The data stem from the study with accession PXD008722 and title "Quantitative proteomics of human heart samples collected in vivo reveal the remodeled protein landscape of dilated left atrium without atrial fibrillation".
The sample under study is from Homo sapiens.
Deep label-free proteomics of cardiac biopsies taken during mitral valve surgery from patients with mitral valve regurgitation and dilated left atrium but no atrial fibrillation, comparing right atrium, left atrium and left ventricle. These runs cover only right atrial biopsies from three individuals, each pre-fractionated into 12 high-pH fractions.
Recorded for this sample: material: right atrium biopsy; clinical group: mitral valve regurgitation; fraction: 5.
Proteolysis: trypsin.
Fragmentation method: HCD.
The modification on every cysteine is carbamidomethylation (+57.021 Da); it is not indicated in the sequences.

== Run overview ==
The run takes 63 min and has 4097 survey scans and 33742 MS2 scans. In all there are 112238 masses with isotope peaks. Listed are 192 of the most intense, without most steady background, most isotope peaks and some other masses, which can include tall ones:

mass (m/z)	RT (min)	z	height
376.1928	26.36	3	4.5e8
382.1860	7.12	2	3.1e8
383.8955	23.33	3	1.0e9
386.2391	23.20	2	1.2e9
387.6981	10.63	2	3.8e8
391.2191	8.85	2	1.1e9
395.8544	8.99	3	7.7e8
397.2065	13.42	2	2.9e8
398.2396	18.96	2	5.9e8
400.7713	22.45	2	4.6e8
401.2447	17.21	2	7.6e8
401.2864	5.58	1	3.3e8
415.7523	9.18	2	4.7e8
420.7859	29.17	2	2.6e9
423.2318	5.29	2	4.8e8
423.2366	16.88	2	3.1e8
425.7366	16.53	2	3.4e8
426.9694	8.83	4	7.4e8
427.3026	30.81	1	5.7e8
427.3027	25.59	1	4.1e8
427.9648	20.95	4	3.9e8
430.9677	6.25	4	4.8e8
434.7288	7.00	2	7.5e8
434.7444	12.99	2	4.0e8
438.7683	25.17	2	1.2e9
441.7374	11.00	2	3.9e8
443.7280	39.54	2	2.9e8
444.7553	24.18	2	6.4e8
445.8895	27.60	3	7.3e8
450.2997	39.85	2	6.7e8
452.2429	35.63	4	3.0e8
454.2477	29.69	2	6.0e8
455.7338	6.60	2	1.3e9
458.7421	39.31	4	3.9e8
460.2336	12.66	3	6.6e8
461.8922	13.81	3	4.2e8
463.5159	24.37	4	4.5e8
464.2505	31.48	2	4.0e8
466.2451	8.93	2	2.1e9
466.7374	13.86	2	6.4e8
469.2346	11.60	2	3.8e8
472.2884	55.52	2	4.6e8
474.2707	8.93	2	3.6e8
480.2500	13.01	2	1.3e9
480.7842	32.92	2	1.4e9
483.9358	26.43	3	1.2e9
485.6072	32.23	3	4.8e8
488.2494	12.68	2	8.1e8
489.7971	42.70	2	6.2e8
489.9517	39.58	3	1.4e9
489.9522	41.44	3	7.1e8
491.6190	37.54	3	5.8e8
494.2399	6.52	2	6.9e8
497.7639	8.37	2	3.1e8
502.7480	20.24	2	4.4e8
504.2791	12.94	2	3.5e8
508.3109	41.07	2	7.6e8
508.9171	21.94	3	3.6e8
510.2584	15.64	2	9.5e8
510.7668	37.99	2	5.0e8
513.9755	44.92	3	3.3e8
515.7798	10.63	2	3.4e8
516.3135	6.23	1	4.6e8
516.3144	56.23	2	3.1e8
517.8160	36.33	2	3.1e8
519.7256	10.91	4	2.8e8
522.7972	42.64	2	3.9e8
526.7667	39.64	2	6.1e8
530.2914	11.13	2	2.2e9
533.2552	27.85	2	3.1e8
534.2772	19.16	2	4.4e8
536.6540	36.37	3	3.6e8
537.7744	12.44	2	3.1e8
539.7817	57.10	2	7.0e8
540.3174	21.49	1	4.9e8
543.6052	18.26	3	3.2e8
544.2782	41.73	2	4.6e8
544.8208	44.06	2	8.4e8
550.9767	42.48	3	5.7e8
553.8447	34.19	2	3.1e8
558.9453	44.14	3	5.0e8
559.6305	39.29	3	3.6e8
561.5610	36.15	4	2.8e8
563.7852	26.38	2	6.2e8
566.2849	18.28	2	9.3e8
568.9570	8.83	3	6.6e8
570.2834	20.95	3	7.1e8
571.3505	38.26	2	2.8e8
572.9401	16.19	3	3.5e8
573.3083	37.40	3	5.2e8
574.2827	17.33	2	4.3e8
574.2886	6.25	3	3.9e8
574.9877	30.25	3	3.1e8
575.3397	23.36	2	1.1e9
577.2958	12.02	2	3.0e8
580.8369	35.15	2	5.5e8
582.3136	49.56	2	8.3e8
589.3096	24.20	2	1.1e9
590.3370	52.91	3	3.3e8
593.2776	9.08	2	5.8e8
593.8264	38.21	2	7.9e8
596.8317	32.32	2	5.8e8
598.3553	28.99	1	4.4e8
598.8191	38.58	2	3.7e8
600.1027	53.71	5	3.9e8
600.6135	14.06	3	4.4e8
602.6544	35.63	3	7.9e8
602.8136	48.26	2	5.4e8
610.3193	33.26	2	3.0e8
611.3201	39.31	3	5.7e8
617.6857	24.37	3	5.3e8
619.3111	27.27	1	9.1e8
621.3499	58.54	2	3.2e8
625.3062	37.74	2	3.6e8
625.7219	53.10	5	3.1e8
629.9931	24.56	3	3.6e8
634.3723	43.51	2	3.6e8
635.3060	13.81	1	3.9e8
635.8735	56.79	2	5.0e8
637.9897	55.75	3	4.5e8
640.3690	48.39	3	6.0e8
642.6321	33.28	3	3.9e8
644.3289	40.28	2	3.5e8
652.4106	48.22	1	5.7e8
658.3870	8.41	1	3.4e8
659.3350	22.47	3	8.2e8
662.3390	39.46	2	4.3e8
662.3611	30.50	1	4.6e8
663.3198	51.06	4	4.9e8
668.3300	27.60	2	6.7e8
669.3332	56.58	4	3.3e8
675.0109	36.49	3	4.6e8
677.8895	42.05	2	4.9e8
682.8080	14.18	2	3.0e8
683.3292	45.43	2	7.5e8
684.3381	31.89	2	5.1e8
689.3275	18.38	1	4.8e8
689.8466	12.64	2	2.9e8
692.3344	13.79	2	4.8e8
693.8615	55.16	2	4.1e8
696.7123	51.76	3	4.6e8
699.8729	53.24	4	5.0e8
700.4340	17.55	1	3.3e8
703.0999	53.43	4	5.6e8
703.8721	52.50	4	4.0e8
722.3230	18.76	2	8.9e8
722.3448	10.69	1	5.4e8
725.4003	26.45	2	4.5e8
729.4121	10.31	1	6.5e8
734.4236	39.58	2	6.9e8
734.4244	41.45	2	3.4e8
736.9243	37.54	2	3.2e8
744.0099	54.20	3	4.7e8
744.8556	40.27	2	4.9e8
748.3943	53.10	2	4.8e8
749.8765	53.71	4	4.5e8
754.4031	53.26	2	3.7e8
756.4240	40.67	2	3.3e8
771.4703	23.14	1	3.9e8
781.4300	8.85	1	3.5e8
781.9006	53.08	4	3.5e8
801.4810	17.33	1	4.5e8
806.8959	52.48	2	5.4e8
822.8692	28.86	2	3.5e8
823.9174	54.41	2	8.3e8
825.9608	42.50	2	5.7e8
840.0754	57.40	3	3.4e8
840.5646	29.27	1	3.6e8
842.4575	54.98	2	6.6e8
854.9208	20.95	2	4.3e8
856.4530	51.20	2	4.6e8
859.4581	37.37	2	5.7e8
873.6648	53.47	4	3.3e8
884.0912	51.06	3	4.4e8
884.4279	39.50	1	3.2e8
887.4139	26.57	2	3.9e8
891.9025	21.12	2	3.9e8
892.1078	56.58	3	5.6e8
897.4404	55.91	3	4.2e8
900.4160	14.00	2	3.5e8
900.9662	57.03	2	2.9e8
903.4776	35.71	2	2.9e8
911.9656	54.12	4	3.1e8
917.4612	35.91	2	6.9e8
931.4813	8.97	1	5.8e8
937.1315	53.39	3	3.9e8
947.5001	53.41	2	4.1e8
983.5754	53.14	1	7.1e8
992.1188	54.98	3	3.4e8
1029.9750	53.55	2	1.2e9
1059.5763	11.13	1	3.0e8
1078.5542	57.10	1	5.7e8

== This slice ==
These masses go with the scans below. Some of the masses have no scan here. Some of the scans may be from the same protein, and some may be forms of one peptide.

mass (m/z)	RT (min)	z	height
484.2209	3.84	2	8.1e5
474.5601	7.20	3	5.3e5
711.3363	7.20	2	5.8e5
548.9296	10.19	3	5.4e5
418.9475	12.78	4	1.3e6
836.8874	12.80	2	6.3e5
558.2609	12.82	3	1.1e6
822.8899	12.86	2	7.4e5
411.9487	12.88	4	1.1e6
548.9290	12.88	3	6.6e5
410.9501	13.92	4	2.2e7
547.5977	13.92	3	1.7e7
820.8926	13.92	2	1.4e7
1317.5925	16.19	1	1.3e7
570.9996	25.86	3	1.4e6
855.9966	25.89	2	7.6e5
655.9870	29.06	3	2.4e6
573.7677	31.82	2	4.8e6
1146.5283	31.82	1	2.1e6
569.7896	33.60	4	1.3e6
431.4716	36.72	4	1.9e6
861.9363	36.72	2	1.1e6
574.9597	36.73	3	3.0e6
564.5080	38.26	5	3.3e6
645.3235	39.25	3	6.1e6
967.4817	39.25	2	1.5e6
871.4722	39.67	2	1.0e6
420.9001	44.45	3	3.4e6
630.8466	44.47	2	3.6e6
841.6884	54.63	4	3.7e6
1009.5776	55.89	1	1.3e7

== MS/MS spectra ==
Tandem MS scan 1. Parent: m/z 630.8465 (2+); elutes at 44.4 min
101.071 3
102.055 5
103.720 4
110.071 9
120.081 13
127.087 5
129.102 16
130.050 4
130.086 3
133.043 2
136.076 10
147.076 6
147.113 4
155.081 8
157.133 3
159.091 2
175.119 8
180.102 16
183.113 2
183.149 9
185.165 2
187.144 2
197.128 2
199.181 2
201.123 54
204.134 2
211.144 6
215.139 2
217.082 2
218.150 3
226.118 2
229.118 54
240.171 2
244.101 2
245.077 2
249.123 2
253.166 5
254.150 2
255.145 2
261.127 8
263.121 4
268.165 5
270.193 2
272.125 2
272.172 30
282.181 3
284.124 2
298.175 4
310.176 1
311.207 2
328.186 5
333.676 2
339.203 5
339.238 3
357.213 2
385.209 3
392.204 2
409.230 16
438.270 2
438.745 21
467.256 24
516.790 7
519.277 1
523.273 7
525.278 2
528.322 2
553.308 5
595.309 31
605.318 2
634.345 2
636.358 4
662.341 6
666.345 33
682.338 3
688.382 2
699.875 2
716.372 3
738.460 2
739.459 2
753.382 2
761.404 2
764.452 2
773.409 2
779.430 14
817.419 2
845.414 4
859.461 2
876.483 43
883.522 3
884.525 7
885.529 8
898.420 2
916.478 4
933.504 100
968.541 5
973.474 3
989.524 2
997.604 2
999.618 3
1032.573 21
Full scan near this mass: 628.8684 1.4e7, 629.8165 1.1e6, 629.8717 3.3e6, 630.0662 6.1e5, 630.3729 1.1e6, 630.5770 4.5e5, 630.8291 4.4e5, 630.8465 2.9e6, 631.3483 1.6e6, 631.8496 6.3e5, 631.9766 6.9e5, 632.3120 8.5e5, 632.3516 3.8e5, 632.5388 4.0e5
Call: DLVGPLAWHPR
Estimated confidence: very strong, 99%
Also possible: none close
Protein: NAD-dependent protein deacetylase sirtuin-3, mitochondrial (SIRT3, Q9NTG7)
Assignments: 933.504 y8 | 229.118 b2 | 201.123 a2 | 876.483 y7 | 666.345 y5 | 595.309 y4 | 272.172 y2 | 467.256 y8(2+) | 1032.573 y9 | 438.745 y7(2+) | 409.230 y3 | 779.430 y6 | 183.149 PL-CO internal | 110.071 imm(H) | 175.119 y1 | 155.081 GP internal | 516.790 y9(2+) | 211.144 PL internal | 127.087 GP-CO internal | 328.186 b3 | 268.165 GPL internal | 339.203 GPLA internal | 916.478 y8-NH3 | 385.209 b4 | 282.181 PLA internal | 254.150 VGP internal | 357.213 a4 | 605.318 PLAWH internal | 859.461 y7-NH3 | 333.676 y5(2+) | 255.145 y2-NH3 | 392.204 y3-NH3 | 989.524 b9 | 159.091 imm(W) | 310.176 b3-H2O

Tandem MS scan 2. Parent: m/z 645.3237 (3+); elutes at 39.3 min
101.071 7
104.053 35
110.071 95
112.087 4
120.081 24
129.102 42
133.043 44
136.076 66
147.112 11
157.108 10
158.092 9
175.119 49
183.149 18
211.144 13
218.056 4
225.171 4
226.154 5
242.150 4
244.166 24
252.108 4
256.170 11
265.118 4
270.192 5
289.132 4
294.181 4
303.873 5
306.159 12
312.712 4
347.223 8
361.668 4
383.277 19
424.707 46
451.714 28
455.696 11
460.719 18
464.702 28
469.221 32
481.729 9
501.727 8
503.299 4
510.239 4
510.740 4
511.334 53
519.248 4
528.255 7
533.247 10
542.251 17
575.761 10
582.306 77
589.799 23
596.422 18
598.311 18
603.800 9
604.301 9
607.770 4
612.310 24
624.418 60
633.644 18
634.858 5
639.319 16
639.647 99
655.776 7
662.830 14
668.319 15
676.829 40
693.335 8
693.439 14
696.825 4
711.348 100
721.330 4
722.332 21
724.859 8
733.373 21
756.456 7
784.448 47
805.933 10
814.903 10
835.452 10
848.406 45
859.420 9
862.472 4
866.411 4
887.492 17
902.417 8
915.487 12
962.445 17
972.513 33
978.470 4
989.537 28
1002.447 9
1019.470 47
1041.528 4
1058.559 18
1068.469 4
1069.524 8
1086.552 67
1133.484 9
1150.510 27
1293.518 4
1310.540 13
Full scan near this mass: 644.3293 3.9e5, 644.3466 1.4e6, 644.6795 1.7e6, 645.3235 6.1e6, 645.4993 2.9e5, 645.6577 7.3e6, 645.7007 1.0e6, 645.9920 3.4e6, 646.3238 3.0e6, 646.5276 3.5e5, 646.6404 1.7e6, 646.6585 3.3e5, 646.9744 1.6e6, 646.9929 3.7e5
Call: RILQLCMGNHELYMR
Estimated confidence: very strong, 99%
Also possible: none close
Protein: Ezrin (EZR, P15311)
Assignments: 711.348 y5 | 639.647 p-NH3(3+) | 110.071 imm(H) | 582.306 y4 | 1086.552 b9 | 136.076 imm(Y) | 624.418 b5 | 511.334 b4 | 175.119 y1 | 1019.470 y8 | 784.448 b6 | 424.707 y6(2+) | 848.406 y6 | 133.043 imm(C(cam)) | 676.829 b11(2+) | 104.053 imm(M) | 972.513 b8 | 469.221 y3 | 1150.510 y9 | 612.310 b10(2+) | 733.373 b12(2+) | 383.277 b3 | 1058.559 a9 | 596.422 a5 | 962.445 y7 | 887.492 a7 | 639.319 p-H2O(3+) | 668.319 b11-NH3(2+) | 1310.540 y10 | 915.487 b7 | 306.159 y2 | 256.170 b4(2+) | 814.903 b13(2+) | 157.108 y1-H2O | 575.761 y9(2+) | 1133.484 y9-NH3 | 1002.447 y8-NH3 | 604.301 b10-NH3(2+)+i | 603.800 b10-NH3(2+) | 481.729 y7(2+) | 158.092 y1-NH3 | 693.335 y5-H2O | 501.727 y8-NH3(2+) | 724.859 b12-NH3(2+) | 1069.524 b9-NH3 | 655.776 y10(2+) | 756.456 a6 | 101.071 imm(Q) | 270.192 b2 | 510.740 y8(2+)+i | 289.132 y2-NH3 | 510.239 y8(2+) | 112.087 imm(R-NH3) | 312.712 b5(2+) | 252.108 NH internal | 242.150 LQ internal | 1293.518 y10-NH3

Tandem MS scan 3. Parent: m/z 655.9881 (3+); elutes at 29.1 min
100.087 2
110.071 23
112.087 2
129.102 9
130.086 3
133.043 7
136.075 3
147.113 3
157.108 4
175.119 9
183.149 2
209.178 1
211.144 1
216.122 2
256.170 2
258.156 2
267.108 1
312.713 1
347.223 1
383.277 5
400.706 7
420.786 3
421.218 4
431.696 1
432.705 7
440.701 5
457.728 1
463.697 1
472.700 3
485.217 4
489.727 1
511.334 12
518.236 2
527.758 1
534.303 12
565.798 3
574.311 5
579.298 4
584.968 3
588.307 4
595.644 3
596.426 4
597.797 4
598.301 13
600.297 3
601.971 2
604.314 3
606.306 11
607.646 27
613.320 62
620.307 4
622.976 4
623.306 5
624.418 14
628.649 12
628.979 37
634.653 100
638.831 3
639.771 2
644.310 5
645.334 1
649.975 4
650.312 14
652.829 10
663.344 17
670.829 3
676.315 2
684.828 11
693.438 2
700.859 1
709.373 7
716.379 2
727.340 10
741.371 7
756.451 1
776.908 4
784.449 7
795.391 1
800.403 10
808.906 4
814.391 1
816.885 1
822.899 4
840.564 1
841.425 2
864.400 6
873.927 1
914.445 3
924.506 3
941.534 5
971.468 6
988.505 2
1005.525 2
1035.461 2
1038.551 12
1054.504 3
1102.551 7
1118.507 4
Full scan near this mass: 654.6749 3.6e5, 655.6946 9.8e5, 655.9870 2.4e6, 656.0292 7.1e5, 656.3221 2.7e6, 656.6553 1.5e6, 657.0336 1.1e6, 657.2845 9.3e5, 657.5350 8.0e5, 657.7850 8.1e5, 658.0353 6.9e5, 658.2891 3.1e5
Compared with scan 2, this peptide measures about 31.99 Da heavier. Recurring here: that scan's b3, b4, b4(2+), b5, b5(2+), b6 and y1.
Call: RILQLCM[Oxidation]GNHELYM[Oxidation]R
Estimated confidence: very strong, 99%
Also possible: none close
Protein: Ezrin (EZR, P15311)
Assignments: 634.653 p-CH4SO(3+) | 110.071 imm(H) | 663.344 y5-CH4SO | 624.418 b5 | 650.312 p-NH3(3+) | 598.301 y4 | 534.303 y4-CH4SO | 511.334 b4 | 1038.551 b9-CH4SO | 684.828 b11(2+) | 727.340 y5 | 800.403 y6-CH4SO | 175.119 y1 | 1102.551 b9 | 133.043 imm(C(cam)) | 400.706 y6-CH4SO(2+) | 784.449 b6 | 741.371 b12(2+) | 432.705 y6(2+) | 864.400 y6 | 971.468 y8-CH4SO | 383.277 b3 | 421.218 y3-CH4SO | 157.108 y1-H2O | 620.307 b10(2+) | 1118.507 y9-CH4SO | 822.899 b13(2+) | 596.426 a5 | 485.217 y3 | 914.445 y7-CH4SO | 136.075 imm(Y) | 924.506 b8-CH4SO | 988.505 b8 | 1035.461 y8 | 256.170 b4(2+) | 518.236 y8(2+) | 676.315 b11-NH3(2+) | 258.156 y2-CH4SO | 112.087 imm(R-NH3) | 489.727 y7(2+) | 756.451 a6 | 814.391 b13-NH3(2+) | 457.728 b7-NH3(2+) | 312.713 b5(2+)

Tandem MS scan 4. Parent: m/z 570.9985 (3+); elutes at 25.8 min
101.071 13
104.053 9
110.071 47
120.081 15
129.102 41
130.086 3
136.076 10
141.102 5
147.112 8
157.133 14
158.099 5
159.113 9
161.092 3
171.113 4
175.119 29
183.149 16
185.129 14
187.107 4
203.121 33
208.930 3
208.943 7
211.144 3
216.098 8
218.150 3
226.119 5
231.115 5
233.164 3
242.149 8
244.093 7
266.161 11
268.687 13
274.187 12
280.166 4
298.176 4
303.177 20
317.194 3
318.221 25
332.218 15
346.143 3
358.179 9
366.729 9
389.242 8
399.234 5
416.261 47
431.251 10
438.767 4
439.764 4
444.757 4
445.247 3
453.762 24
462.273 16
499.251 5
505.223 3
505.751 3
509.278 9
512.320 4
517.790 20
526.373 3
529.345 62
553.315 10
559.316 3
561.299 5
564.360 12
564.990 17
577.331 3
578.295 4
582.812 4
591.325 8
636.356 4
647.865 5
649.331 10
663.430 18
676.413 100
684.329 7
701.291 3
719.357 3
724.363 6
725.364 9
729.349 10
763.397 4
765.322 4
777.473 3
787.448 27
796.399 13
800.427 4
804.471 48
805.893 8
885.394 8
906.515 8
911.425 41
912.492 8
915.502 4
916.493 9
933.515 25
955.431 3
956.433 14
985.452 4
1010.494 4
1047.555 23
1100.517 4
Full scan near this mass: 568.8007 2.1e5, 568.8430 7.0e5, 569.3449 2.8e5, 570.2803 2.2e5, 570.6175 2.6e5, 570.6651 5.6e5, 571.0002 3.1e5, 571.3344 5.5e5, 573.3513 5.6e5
Call: HKKGIVNEQFLLQR isolated at M+1
Estimated confidence: very strong, 99%
Also possible: none close
Protein: Very long-chain specific acyl-CoA dehydrogenase, mitochondrial (ACADVL, P49748)
Assignments: 676.413 y5 | 529.345 y4 | 804.471 y6 | 416.261 y3 | 110.071 imm(H) | 175.119 y1 | 787.448 y6-NH3 | 933.515 y7 | 453.762 b8(2+) | 1047.555 y8 | 303.177 y2 | 517.790 b9(2+) | 663.430 b6 | 564.990 p-NH3(3+) | 332.218 b6(2+) | 120.081 imm(F) | 101.071 imm(Q) | 564.360 b5 | 266.161 b2 | 916.493 y7-NH3 | 509.278 b9-NH3(2+) | 591.325 b10(2+) | 389.242 b7(2+) | 906.515 b8 | 242.149 LQ internal | 216.098 NE-CO internal | 244.093 NE internal | 399.234 y3-NH3 | 647.865 b11(2+) | 512.320 y4-NH3 | 582.812 b10-NH3(2+) | 915.502 y7-H2O | 171.113 GI internal | 444.757 b8-H2O(2+) | 445.247 b8-NH3(2+) | 777.473 b7

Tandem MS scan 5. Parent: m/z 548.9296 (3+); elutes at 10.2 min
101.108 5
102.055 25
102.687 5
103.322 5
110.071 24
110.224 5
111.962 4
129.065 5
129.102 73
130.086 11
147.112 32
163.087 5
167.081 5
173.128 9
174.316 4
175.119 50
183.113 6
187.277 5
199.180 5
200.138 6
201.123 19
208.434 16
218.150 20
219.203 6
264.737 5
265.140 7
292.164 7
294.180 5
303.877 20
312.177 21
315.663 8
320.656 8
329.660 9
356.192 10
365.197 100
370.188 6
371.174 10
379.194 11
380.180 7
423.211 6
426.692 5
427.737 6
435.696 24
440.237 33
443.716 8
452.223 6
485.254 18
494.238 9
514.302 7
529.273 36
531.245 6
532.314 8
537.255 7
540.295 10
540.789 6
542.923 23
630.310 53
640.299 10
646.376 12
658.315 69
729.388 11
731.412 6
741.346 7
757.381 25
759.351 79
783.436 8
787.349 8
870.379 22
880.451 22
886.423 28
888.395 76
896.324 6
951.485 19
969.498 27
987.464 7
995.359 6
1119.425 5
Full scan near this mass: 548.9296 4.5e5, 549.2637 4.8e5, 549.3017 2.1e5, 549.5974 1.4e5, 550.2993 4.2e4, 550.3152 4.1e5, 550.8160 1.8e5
Call: RKEDEVEEW[Trp->Kynurenin]QHR
Estimated confidence: strong, 90%
Also possible: none close
Protein: Ezrin (EZR, P15311)
Assignments: 759.351 y5 | 888.395 y6 | 658.315 b5 | 630.310 y4 | 175.119 y1 | 529.273 b4 | 440.237 y3 | 886.423 b7 | 757.381 b6 | 102.055 imm(E) | 110.071 imm(H) | 435.696 y6-H2O(2+) | 542.923 p-H2O(3+) | 870.379 y6-H2O | 312.177 y2 | 379.194 b6(2+) | 729.388 a6 | 371.174 y5-H2O(2+) | 640.299 b5-H2O | 494.238 y7(2+) | 329.660 b5(2+) | 320.656 b5-H2O(2+) | 443.716 b7(2+) | 380.180 y5(2+) | 987.464 y7 | 741.346 y5-H2O | 265.140 b4(2+) | 370.188 b6-H2O(2+) | 423.211 y3-NH3 | 101.108 imm(K)

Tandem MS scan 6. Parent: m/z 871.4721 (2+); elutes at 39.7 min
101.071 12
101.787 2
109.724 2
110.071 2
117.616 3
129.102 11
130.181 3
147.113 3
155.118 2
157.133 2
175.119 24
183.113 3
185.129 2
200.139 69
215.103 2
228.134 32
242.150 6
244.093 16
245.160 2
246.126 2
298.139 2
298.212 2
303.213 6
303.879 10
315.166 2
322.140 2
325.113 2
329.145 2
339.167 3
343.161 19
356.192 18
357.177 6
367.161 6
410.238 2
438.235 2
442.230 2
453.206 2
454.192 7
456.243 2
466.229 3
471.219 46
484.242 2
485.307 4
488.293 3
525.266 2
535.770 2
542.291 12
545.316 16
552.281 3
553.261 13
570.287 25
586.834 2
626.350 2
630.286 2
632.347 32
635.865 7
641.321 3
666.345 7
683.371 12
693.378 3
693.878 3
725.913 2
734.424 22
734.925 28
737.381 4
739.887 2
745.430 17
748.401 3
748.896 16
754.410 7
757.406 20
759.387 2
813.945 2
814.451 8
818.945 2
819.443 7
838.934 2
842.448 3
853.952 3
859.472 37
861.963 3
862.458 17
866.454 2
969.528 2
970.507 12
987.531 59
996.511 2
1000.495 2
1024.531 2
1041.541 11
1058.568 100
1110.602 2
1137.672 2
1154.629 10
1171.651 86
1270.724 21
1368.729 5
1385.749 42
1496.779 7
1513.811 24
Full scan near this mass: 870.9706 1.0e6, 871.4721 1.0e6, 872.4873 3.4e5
Call: NIQDVLAQNLSGGQKR isolated at M+1
Estimated confidence: very strong, 99%
Also possible: none close
Protein: ABC-type organic anion transporter ABCA8 (ABCA8, O94911)
Assignments: 1058.568 y10 | 1171.651 y11 | 200.139 a2 | 987.531 y9 | 471.219 b4 | 1385.749 y13 | 859.472 y8 | 228.134 b2 | 632.347 y6 | 570.287 b5 | 175.119 y1 | 1513.811 y14 | 1270.724 y12 | 757.406 y14(2+) | 343.161 QDV internal | 356.192 b3 | 862.458 p-NH3(2+) | 745.430 y7 | 244.093 QD internal | 748.896 y14-NH3(2+) | 545.316 y5 | 553.261 b5-NH3 | 542.291 a5 | 970.507 y9-NH3 | 683.371 b6 | 101.071 imm(Q) | 1041.541 y10-NH3 | 1154.629 y11-NH3 | 814.451 y15(2+)+i | 635.865 y12(2+) | 1496.779 y14-NH3 | 754.410 b7 | 666.345 b6-NH3 | 454.192 b4-NH3 | 357.177 IQD internal | 242.150 IQ internal | 303.213 y2 | 1368.729 y13-NH3 | 737.381 b7-NH3 | 488.293 y4 | 748.401 y14-H2O(2+) | 861.963 p-H2O(2+) | 693.878 y13(2+)+i | 842.448 y8-NH3 | 339.167 b3-NH3 | 693.378 y13(2+) | 552.281 b5-H2O | 813.945 y15(2+) | 969.528 y9-H2O | 456.243 IQDV internal | 315.166 NLS internal | 996.511 b9 | 453.206 b4-H2O | 185.129 LA internal | 157.133 LA-CO internal | 215.103 DV internal

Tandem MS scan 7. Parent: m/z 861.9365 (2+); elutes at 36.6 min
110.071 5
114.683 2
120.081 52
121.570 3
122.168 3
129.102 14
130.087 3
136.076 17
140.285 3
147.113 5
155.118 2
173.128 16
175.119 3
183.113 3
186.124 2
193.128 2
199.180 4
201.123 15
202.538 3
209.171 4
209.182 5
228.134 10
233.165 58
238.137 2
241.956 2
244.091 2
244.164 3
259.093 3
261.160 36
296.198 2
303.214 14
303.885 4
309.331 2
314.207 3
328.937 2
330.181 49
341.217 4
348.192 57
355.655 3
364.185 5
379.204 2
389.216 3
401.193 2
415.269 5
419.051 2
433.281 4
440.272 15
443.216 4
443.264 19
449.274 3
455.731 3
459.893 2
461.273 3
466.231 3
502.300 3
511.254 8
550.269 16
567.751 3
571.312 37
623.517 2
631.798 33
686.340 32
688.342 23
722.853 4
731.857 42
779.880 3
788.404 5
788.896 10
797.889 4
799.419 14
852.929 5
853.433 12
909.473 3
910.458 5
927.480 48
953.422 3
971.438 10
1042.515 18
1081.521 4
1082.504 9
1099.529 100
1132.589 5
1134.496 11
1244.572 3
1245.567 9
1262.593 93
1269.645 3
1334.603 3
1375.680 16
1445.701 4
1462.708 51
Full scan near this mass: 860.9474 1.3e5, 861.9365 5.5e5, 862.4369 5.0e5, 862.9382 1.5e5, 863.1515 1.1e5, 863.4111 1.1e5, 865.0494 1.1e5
Call: FLSLYGDQIDMHRK
Estimated confidence: very strong, 99%
Also possible: none close
Protein: Isochorismatase domain-containing protein 1 (ISOC1, Q96CN7)
Assignments: 1099.529 y9 | 1262.593 y10 | 233.165 a2 | 348.192 b3 | 120.081 imm(F) | 1462.708 y12 | 330.181 b3-H2O | 927.480 y7 | 731.857 y12(2+) | 571.312 y4 | 261.160 b2 | 631.798 y10(2+) | 686.340 y5 | 688.342 y11(2+) | 443.264 b4-H2O | 1042.515 y8 | 136.076 imm(Y) | 1375.680 y11 | 173.128 LS-CO internal | 550.269 y9(2+) | 201.123 LS internal | 440.272 y3 | 303.214 y2 | 799.419 y6 | 129.102 y1-H2O | 1245.567 y10-NH3 | 1082.504 y9-NH3 | 910.458 y7-NH3 | 852.929 p-H2O(2+) | 364.185 SLY internal | 147.113 y1 | 110.071 imm(H) | 788.404 y13(2+) | 433.281 a4 | 1081.521 y9-H2O | 722.853 y12-H2O(2+) | 909.473 y7-H2O | 314.207 LSL internal | 461.273 b4 | 130.087 y1-NH3 | 779.880 b13-H2O(2+) | 1244.572 y10-H2O | 455.731 y7-NH3(2+) | 183.113 LS-H2O internal | 296.198 LSL-H2O internal | 244.091 DQ internal

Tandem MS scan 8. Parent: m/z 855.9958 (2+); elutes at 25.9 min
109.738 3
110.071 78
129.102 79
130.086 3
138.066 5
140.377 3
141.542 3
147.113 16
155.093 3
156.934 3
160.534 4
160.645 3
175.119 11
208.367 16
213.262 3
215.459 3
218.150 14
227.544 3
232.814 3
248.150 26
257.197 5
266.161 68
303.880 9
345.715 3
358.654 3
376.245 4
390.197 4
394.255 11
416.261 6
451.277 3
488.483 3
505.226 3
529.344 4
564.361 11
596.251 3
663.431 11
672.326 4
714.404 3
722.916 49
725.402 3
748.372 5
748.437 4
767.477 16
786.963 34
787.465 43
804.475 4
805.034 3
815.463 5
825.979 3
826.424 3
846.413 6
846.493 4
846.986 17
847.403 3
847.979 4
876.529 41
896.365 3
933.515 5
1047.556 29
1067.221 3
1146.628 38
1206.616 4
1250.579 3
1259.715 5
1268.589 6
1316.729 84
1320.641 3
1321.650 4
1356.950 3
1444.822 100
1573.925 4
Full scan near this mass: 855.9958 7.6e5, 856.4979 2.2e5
Call: HKKGIVNEQFLLQR isolated at M+1
Estimated confidence: very strong, 99%
Also possible: none close
Protein: Very long-chain specific acyl-CoA dehydrogenase, mitochondrial (ACADVL, P49748)
Assignments: 1444.822 y12 | 1316.729 y11 | 110.071 imm(H) | 266.161 b2 | 722.916 y12(2+) | 787.465 y13(2+)+i | 1146.628 y9 | 786.963 y13(2+) | 1047.556 y8 | 248.150 b2-H2O | 846.986 p-NH3(2+) | 663.431 b6 | 564.361 b5 | 175.119 y1 | 394.255 b3 | 416.261 y3 | 1259.715 y10 | 257.197 KK internal | 933.515 y7 | 804.475 y6 | 376.245 b3-H2O | 846.493 p-H2O(2+) | 529.344 y4 | 451.277 b4 | 714.404 y12-NH3(2+)

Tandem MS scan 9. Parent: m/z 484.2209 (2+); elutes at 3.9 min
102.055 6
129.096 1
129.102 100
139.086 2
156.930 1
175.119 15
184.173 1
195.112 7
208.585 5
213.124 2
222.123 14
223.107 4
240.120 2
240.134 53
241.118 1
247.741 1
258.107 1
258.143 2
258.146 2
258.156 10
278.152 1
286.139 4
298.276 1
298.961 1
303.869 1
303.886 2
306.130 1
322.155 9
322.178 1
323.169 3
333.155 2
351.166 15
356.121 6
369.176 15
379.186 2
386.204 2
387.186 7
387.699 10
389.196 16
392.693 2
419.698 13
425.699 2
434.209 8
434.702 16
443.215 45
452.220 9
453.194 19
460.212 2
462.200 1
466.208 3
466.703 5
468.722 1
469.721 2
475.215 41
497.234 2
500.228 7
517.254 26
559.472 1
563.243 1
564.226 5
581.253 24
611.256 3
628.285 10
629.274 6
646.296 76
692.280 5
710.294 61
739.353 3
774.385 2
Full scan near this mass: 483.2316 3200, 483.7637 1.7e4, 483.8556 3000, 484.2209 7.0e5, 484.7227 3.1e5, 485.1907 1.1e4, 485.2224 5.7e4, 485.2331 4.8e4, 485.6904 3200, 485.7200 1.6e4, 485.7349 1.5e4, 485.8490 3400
Call: EKEQMM[Oxidation]R
Estimated confidence: very strong, 98%
Also possible: none close
Protein: Ezrin (EZR, P15311)
Assignments: 646.296 y5-CH4SO | 710.294 y5 | 240.134 b2-H2O | 475.215 p-H2O(2+) | 517.254 y4-CH4SO | 581.253 y4 | 453.194 y3 | 389.196 y3-CH4SO | 175.119 y1 | 369.176 b3-H2O | 419.698 y6(2+) | 258.156 y2-CH4SO | 387.699 y6-CH4SO(2+) | 452.220 p-CH4SO(2+) | 322.155 y2 | 387.186 b3 | 102.055 a1 | 564.226 y4-NH3 | 692.280 y5-H2O | 497.234 b4-H2O | 258.146 b2 | 386.204 KEQ internal | 563.243 y4-H2O | 241.118 b2-NH3 | 258.107 EQ internal

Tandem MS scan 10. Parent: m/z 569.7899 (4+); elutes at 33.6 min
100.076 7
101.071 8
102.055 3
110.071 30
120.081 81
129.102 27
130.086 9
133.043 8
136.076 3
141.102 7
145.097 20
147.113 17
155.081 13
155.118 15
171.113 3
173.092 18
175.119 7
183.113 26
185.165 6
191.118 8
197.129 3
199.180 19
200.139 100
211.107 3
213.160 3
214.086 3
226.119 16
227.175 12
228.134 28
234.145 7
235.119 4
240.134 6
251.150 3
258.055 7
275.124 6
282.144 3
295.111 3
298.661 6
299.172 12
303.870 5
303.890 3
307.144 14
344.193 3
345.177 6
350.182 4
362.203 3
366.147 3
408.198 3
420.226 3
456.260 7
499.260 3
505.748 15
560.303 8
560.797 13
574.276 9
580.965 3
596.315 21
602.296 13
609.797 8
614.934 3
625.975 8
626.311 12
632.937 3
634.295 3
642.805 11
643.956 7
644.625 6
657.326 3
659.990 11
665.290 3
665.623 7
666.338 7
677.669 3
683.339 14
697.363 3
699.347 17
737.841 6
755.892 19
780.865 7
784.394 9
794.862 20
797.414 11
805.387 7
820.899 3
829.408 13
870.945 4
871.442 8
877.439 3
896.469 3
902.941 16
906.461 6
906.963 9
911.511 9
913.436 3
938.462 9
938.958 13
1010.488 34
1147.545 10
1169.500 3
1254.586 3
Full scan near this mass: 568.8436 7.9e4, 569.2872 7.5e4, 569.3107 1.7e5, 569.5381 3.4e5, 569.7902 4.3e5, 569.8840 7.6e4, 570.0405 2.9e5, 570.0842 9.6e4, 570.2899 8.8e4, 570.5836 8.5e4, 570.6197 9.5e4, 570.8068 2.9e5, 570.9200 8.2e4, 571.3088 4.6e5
Call: NLATAFM[Oxidation]IIHHPESTPHQSK isolated at M+1
Estimated confidence: very strong, 99%
Also possible: none close
Protein: Beta-taxilin (TXLNB, Q8N3L3)
Assignments: 200.139 a2 | 120.081 imm(F) | 1010.488 y9 | 110.071 imm(H) | 228.134 b2 | 129.102 y1-H2O | 596.315 y5 | 199.180 II-CO internal | 755.892 y13(2+) | 173.092 y3-NH3(2+) | 699.347 y12(2+) | 147.113 y1 | 902.941 y15(2+) | 505.748 y9(2+) | 683.339 y18(3+) | 602.296 y15(3+) | 829.408 y14(2+) | 938.958 y16(2+)+i | 299.172 b3 | 227.175 II internal | 626.311 y16(3+)+i | 797.414 y14-CH4SO(2+) | 642.805 y11(2+) | 1147.545 y10 | 906.963 y16-CH4SO(2+)+i | 938.462 y16(2+) | 784.394 y7 | 574.276 y10(2+) | 130.086 y1-NH3 | 871.442 y15-CH4SO(2+)+i | 625.975 y16(3+) | 101.071 imm(Q) | 234.145 y2 | 298.661 y5(2+) | 345.177 y3-NH3 | 275.124 HH internal | 906.461 y16-CH4SO(2+) | 235.119 HP internal | 870.945 y15-CH4SO(2+) | 102.055 imm(E) | 913.436 y8 | 499.260 y4 | 211.107 b2-NH3 | 251.150 IH internal | 408.198 FM[Oxidation]I internal | 362.203 y3 | 820.899 y14-NH3(2+) | 295.111 FM[Oxidation] internal | 366.147 AFM[Oxidation] internal | 697.363 y6 | 282.144 b3-NH3 | 344.193 y3-H2O | 634.295 y11-NH3(2+)

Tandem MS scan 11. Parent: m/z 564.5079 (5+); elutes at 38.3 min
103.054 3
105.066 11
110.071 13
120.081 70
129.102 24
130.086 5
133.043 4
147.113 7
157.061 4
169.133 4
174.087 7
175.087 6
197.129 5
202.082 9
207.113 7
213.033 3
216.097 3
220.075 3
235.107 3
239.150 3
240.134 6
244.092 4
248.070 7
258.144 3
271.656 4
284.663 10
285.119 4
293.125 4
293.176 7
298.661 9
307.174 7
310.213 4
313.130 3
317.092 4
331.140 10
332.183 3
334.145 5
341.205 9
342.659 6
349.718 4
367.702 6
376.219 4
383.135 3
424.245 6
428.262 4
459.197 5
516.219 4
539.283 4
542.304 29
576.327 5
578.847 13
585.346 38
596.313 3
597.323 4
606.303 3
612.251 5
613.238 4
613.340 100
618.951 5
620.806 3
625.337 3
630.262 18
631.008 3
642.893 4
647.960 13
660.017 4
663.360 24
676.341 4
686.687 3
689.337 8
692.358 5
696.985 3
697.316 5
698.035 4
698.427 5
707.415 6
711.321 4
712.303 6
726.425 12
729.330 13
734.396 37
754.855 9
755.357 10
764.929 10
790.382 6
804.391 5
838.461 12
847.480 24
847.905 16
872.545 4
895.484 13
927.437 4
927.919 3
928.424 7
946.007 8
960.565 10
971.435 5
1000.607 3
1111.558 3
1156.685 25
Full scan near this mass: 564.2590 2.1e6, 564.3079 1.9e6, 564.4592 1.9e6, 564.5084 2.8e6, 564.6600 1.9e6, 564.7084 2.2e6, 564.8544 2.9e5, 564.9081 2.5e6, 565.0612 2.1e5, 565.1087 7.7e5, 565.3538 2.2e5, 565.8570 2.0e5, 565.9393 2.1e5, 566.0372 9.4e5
Call: VRTANALNSTNFDEKPVIIASCLRK isolated at M+1
Estimated confidence: very strong, 99%
Also possible: none close
Protein: ABC-type organic anion transporter ABCA8 (ABCA8, O94911)
Assignments: 613.340 b6 | 120.081 b2-NH3(2+) | 585.346 a6 | 734.396 y6 | 542.304 b5 | 1156.685 y10 | 129.102 y1-H2O | 663.360 y5 | 847.480 y7 | 578.847 y10(2+) | 895.484 y15(2+) | 726.425 b7 | 838.461 y14(2+) | 960.565 y8 | 764.929 y13(2+) | 298.661 b6-NH3(2+) | 202.082 NS internal | 946.007 y16(2+) | 307.174 b6(2+) | 248.070 SC internal | 174.087 NS-CO internal | 147.113 y1 | 367.702 y6(2+) | 707.415 y12(2+) | 424.245 y7(2+) | 240.134 EK-H2O internal | 698.427 a7 | 130.086 y1-NH3 | 197.129 PV internal | 576.327 y4 | 642.893 y11(2+) | 698.035 y18(3+) | 169.133 PV-CO internal | 597.323 y15(3+) | 660.017 y17(3+) | 310.213 PVI internal | 271.656 b5(2+) | 133.043 imm(C(cam)) | 428.262 b4 | 239.150 b2-NH3 | 332.183 y5(2+) | 220.075 SC-CO internal | 596.313 b6-NH3 | 631.008 y16(3+) | 258.144 EK internal | 216.097 TN internal

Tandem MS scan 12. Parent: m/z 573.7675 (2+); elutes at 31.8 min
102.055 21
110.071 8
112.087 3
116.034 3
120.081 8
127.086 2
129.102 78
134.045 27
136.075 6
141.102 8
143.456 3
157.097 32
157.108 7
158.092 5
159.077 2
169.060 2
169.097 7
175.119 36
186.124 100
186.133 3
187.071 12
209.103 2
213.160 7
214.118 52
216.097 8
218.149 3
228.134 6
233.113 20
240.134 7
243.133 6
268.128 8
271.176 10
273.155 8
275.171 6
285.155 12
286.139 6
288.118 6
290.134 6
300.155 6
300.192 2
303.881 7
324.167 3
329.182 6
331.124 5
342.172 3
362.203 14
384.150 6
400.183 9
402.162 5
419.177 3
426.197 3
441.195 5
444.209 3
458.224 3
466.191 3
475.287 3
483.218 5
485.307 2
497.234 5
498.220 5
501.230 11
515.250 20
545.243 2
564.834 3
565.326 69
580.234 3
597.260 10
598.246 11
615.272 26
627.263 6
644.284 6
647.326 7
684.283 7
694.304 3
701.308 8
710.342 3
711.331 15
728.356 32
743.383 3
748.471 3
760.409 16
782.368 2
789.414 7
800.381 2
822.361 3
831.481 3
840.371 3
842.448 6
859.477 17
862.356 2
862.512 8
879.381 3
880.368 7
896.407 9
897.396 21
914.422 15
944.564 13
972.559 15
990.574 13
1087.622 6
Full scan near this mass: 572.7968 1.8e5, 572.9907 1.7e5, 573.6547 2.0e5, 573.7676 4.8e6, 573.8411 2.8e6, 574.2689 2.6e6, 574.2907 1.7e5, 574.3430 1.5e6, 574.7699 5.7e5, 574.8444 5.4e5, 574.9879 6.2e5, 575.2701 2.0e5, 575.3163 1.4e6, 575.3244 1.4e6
Call: NVADTNLEGVD
Estimated confidence: very strong, 99%
Also possible: none close
Protein: Beta-taxilin (TXLNB, Q8N3L3)
Assignments: 186.124 a2 | 214.118 b2 | 728.356 b7 | 134.045 y1 | 615.272 b6 | 897.396 b9-NH3 | 102.055 imm(E) | 233.113 y2 | 711.331 b7-NH3 | 914.422 b9 | 285.155 b3 | 598.246 b6-NH3 | 501.230 b5 | 597.260 b6-H2O | 896.407 b9-H2O | 400.183 b4 | 268.128 b3-NH3 | 329.182 TNL internal | 300.155 LEG internal | 286.139 VAD internal | 290.134 y3 | 288.118 ADT internal | 331.124 DTN internal | 402.162 ADTN internal | 483.218 b5-H2O | 116.034 y1-H2O | 840.371 b8-NH3 | 444.209 DTNL internal | 710.342 b7-H2O | 458.224 TNLE internal | 419.177 y4
Probable second peptide in the scan: RQNTFLVLR (2+), giving 175.119 y1 | 647.326 b5 | 748.471 y6 | 760.409 b6 | 859.477 b7 | 862.512 y7 | 972.559 b8 | 990.574 y8

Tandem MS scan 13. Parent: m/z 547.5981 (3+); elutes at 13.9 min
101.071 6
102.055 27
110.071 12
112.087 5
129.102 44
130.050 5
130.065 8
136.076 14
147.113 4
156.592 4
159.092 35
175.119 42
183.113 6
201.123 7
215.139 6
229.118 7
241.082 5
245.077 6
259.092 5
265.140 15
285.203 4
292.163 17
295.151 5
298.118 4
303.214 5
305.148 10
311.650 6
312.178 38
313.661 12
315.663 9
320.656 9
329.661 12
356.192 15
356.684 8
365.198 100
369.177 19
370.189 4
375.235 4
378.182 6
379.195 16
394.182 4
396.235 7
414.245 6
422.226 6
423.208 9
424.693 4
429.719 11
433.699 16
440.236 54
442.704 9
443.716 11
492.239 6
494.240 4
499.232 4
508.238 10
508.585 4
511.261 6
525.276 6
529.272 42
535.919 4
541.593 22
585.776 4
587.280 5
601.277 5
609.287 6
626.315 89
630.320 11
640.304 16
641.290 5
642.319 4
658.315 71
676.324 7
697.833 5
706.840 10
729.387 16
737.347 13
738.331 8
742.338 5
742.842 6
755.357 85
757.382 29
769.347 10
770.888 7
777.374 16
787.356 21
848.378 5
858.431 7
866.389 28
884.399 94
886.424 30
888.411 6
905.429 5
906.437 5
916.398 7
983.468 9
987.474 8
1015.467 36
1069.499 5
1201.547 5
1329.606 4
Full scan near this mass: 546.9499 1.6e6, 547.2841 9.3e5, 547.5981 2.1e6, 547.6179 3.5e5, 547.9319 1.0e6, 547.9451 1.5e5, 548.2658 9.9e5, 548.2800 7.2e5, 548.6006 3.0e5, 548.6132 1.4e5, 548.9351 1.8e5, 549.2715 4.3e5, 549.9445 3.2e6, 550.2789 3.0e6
Against scan 5, this peptide measures about 3.99 Da lighter. Recurring here: that scan's b5(2+), b6, b6(2+), b7, b7(2+), y1, y2 and y3. Moved by the same mass, divided by the ion's charge: that scan's y4 to 626.315, y5 to 755.357, y5(2+) to 378.182, y6 to 884.399, y7 to 983.468.
Call: RKEDEVEEWQHR
Estimated confidence: very strong, 99%
Also possible: none close
Protein: Ezrin (EZR, P15311)
Assignments: 884.399 y6 | 626.315 y4 | 755.357 y5 | 658.315 b5 | 440.236 y3 | 175.119 y1 | 529.272 b4 | 312.178 y2 | 1015.467 b8 | 159.092 imm(W) | 886.424 b7 | 757.382 b6 | 866.389 y6-H2O | 102.055 imm(E) | 541.593 p-H2O(3+) | 369.177 y5-H2O(2+) | 433.699 y6-H2O(2+) | 379.195 b6(2+) | 640.304 b5-H2O | 729.387 a6 | 265.140 b4(2+) | 737.347 y5-H2O | 110.071 imm(H) | 329.661 b5(2+) | 313.661 y4(2+) | 443.716 b7(2+) | 630.320 a5 | 305.148 y4-NH3(2+) | 508.238 b8(2+) | 423.208 y3-NH3 | 320.656 b5-H2O(2+) | 983.468 y7 | 442.704 y6(2+) | 987.474 a8 | 738.331 y5-NH3 | 858.431 a7 | 229.118 EV internal | 201.123 EV-CO internal | 396.235 b3-H2O | 609.287 y4-NH3 | 414.245 b3 | 101.071 imm(Q) | 742.842 y11(2+) | 511.261 b4-H2O | 245.077 ED internal | 378.182 y5(2+) | 422.226 y3-H2O | 492.239 y7(2+) | 1201.547 b9 | 112.087 imm(R-NH3) | 295.151 y2-NH3 | 259.092 EE internal | 601.277 b9(2+) | 641.290 b5-NH3 | 241.082 EE-H2O internal | 1329.606 b10 | 156.592 y2(2+) | 499.232 b8-H2O(2+) | 285.203 b2 | 370.189 b6-H2O(2+)

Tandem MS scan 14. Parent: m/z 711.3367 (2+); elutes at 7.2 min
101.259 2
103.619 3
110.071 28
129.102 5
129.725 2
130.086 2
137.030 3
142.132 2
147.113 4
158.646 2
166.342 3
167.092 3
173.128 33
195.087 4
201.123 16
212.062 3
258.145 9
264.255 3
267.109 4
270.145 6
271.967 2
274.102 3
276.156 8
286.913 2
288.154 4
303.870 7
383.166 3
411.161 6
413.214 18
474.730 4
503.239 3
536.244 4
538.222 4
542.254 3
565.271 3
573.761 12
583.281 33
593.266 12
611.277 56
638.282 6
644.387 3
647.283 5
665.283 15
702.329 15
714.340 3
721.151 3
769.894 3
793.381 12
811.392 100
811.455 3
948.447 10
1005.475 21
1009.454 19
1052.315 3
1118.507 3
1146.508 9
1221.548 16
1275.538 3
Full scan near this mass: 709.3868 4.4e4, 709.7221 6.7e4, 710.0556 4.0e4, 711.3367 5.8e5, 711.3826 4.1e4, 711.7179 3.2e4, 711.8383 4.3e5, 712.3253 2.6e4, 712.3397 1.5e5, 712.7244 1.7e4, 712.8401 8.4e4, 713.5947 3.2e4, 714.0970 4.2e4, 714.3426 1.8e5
Call: SLSEGHPTAQ[Deamidated]HEK
Estimated confidence: very strong, 99%
Also possible: none close
Protein: Very long-chain specific acyl-CoA dehydrogenase, mitochondrial (ACADVL, P49748)
Assignments: 811.392 y7 | 611.277 b6 | 173.128 a2 | 583.281 a6 | 110.071 imm(H) | 1005.475 y9 | 1009.454 b10 | 413.214 y3 | 1221.548 y11 | 201.123 b2 | 702.329 p-H2O(2+) | 665.283 PTAQ[Deamidated]HE internal | 573.761 b11(2+) | 793.381 y7-H2O | 593.266 b6-H2O | 948.447 y8 | 258.145 y2-H2O | 1146.508 b11 | 276.156 y2 | 411.161 SEGH internal | 270.145 b3-H2O | 638.282 b12(2+) | 129.102 y1-H2O | 195.087 GH internal | 474.730 y8(2+) | 147.113 y1 | 288.154 b3 | 267.109 Q[Deamidated]H internal | 536.244 PTAQ[Deamidated]H internal | 167.092 GH-CO internal | 542.254 y4 | 503.239 y9(2+) | 714.340 y6 | 274.102 SEG internal | 130.086 y1-NH3

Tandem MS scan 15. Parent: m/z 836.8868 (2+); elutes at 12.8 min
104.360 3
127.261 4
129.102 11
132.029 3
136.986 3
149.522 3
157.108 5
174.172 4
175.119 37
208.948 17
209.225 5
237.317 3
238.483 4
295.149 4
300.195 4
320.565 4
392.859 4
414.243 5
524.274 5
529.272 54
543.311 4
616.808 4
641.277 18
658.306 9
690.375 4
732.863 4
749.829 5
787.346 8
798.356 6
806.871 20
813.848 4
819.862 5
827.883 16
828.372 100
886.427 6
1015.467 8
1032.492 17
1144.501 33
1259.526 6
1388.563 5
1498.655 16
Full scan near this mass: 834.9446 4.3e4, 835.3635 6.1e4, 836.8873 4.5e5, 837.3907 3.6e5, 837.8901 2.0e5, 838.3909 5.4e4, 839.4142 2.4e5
Relative to scan 13, the neutral mass is about 31.99 Da heavier. Recurring here: that scan's b3, b4, b7, b8 and y1. Shifted by that mass: scan 13's y5 to 787.346.
Call: RKEDEVEEW[Dioxidation]QHR
Estimated confidence: strong, 85%
Also possible: none close
Protein: Ezrin (EZR, P15311)
Assignments: 828.372 p-NH3(2+) | 529.272 b4 | 175.119 y1 | 1144.501 y8 | 1498.655 b11 | 827.883 p-H2O(2+) | 1015.467 b8 | 787.346 y5 | 886.427 b7 | 1259.526 y9 | 157.108 y1-H2O | 749.829 b11(2+) | 1388.563 y10 | 414.243 b3 | 295.149 y2-NH3

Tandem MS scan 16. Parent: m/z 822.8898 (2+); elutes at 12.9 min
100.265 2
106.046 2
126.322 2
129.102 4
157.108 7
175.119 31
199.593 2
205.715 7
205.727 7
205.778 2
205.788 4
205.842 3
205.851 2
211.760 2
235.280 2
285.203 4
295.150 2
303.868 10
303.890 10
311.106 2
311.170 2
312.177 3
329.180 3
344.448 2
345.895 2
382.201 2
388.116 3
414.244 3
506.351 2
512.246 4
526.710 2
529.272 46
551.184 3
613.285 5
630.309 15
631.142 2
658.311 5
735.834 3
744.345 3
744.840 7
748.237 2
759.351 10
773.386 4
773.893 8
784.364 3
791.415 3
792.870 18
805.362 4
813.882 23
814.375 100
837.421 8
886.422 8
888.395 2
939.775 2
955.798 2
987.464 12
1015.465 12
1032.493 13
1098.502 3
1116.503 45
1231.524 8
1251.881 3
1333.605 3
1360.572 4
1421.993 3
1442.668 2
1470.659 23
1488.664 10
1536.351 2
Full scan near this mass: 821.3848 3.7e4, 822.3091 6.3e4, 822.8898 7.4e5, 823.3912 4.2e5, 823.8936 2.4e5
The same neutral mass as scan 5, at another charge, but 3 min later. Shared peaks include that scan's b5, b7, y1, y2, y4, y5, y6 and y7.
Call: RKEDEVEEW[Trp->Kynurenin]QHR
Estimated confidence: strong, 90%
Also possible: none close
Protein: Ezrin (EZR, P15311)
Assignments: 814.375 p-NH3(2+) | 529.272 b4 | 1116.503 y8 | 175.119 y1 | 1470.659 b11 | 813.882 p-H2O(2+) | 630.309 y4 | 987.464 y7 | 1015.465 b8 | 759.351 y5 | 1488.664 y11 | 1231.524 y9 | 886.422 b7 | 744.840 y11(2+) | 157.108 y1-H2O | 658.311 b5 | 613.285 y4-NH3 | 1360.572 y10 | 512.246 b4-NH3 | 285.203 b2 | 735.834 b11(2+) | 1333.605 b10 | 312.177 y2 | 1098.502 y8-H2O | 414.244 b3 | 888.395 y6 | 295.150 y2-NH3 | 1442.668 a11

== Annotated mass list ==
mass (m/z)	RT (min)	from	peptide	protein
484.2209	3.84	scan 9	EKEQMM[Oxidation]R	EZR
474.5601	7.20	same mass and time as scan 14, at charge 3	SLSEGHPTAQ[Deamidated]HEK	ACADVL
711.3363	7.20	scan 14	SLSEGHPTAQ[Deamidated]HEK	ACADVL
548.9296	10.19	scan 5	RKEDEVEEW[Trp->Kynurenin]QHR	EZR
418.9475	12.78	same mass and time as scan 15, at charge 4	RKEDEVEEW[Dioxidation]QHR	EZR
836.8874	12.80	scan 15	RKEDEVEEW[Dioxidation]QHR	EZR
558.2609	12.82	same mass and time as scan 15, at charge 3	RKEDEVEEW[Dioxidation]QHR	EZR
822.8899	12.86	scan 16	RKEDEVEEW[Trp->Kynurenin]QHR	EZR
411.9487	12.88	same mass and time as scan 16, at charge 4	RKEDEVEEW[Trp->Kynurenin]QHR	EZR
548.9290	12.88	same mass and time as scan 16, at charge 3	RKEDEVEEW[Trp->Kynurenin]QHR	EZR
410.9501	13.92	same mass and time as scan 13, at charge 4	RKEDEVEEWQHR	EZR
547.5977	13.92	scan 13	RKEDEVEEWQHR	EZR
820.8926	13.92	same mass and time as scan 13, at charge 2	RKEDEVEEWQHR	EZR
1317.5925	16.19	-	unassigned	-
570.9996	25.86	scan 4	HKKGIVNEQFLLQR isolated at M+1	ACADVL
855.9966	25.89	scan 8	HKKGIVNEQFLLQR isolated at M+1	ACADVL
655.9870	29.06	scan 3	RILQLCM[Oxidation]GNHELYM[Oxidation]R	EZR
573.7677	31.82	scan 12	NVADTNLEGVD	TXLNB
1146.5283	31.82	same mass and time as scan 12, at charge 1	NVADTNLEGVD	TXLNB
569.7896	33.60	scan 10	NLATAFM[Oxidation]IIHHPESTPHQSK isolated at M+1	TXLNB
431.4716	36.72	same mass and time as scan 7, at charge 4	FLSLYGDQIDMHRK	ISOC1
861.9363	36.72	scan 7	FLSLYGDQIDMHRK	ISOC1
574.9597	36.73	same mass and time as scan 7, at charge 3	FLSLYGDQIDMHRK	ISOC1
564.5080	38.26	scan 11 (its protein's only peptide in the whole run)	VRTANALNSTNFDEKPVIIASCLRK isolated at M+1	ABCA8 (rests on one peptide)
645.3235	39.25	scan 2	RILQLCMGNHELYMR	EZR
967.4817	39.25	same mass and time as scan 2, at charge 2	RILQLCMGNHELYMR	EZR
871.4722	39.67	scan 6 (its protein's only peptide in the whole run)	NIQDVLAQNLSGGQKR isolated at M+1	ABCA8 (rests on one peptide)
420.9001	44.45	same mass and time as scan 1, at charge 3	DLVGPLAWHPR	SIRT3
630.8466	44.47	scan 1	DLVGPLAWHPR	SIRT3
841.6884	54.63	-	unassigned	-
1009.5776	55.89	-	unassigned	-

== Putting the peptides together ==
- Scans 2, 3, 5, 9, 13, 15 and 16: 3 peptides of Ezrin (EZR, P15311). These scans cover residues 279-293, 336-342 and 437-448 of its 586 residues.
- Scans 4, 8 and 14: 2 peptides of Very long-chain specific acyl-CoA dehydrogenase, mitochondrial (ACADVL, P49748). These scans cover residues 554-567 and 588-600 of its 655 residues.
- Scans 6 and 11: 2 peptides of ABC-type organic anion transporter ABCA8 (ABCA8, O94911). These scans cover residues 608-623 and 1263-1287 of its 1621 residues.
- Scans 10 and 12: 2 peptides of Beta-taxilin (TXLNB, Q8N3L3). These scans cover residues 502-521 and 674-684 of its 684 residues.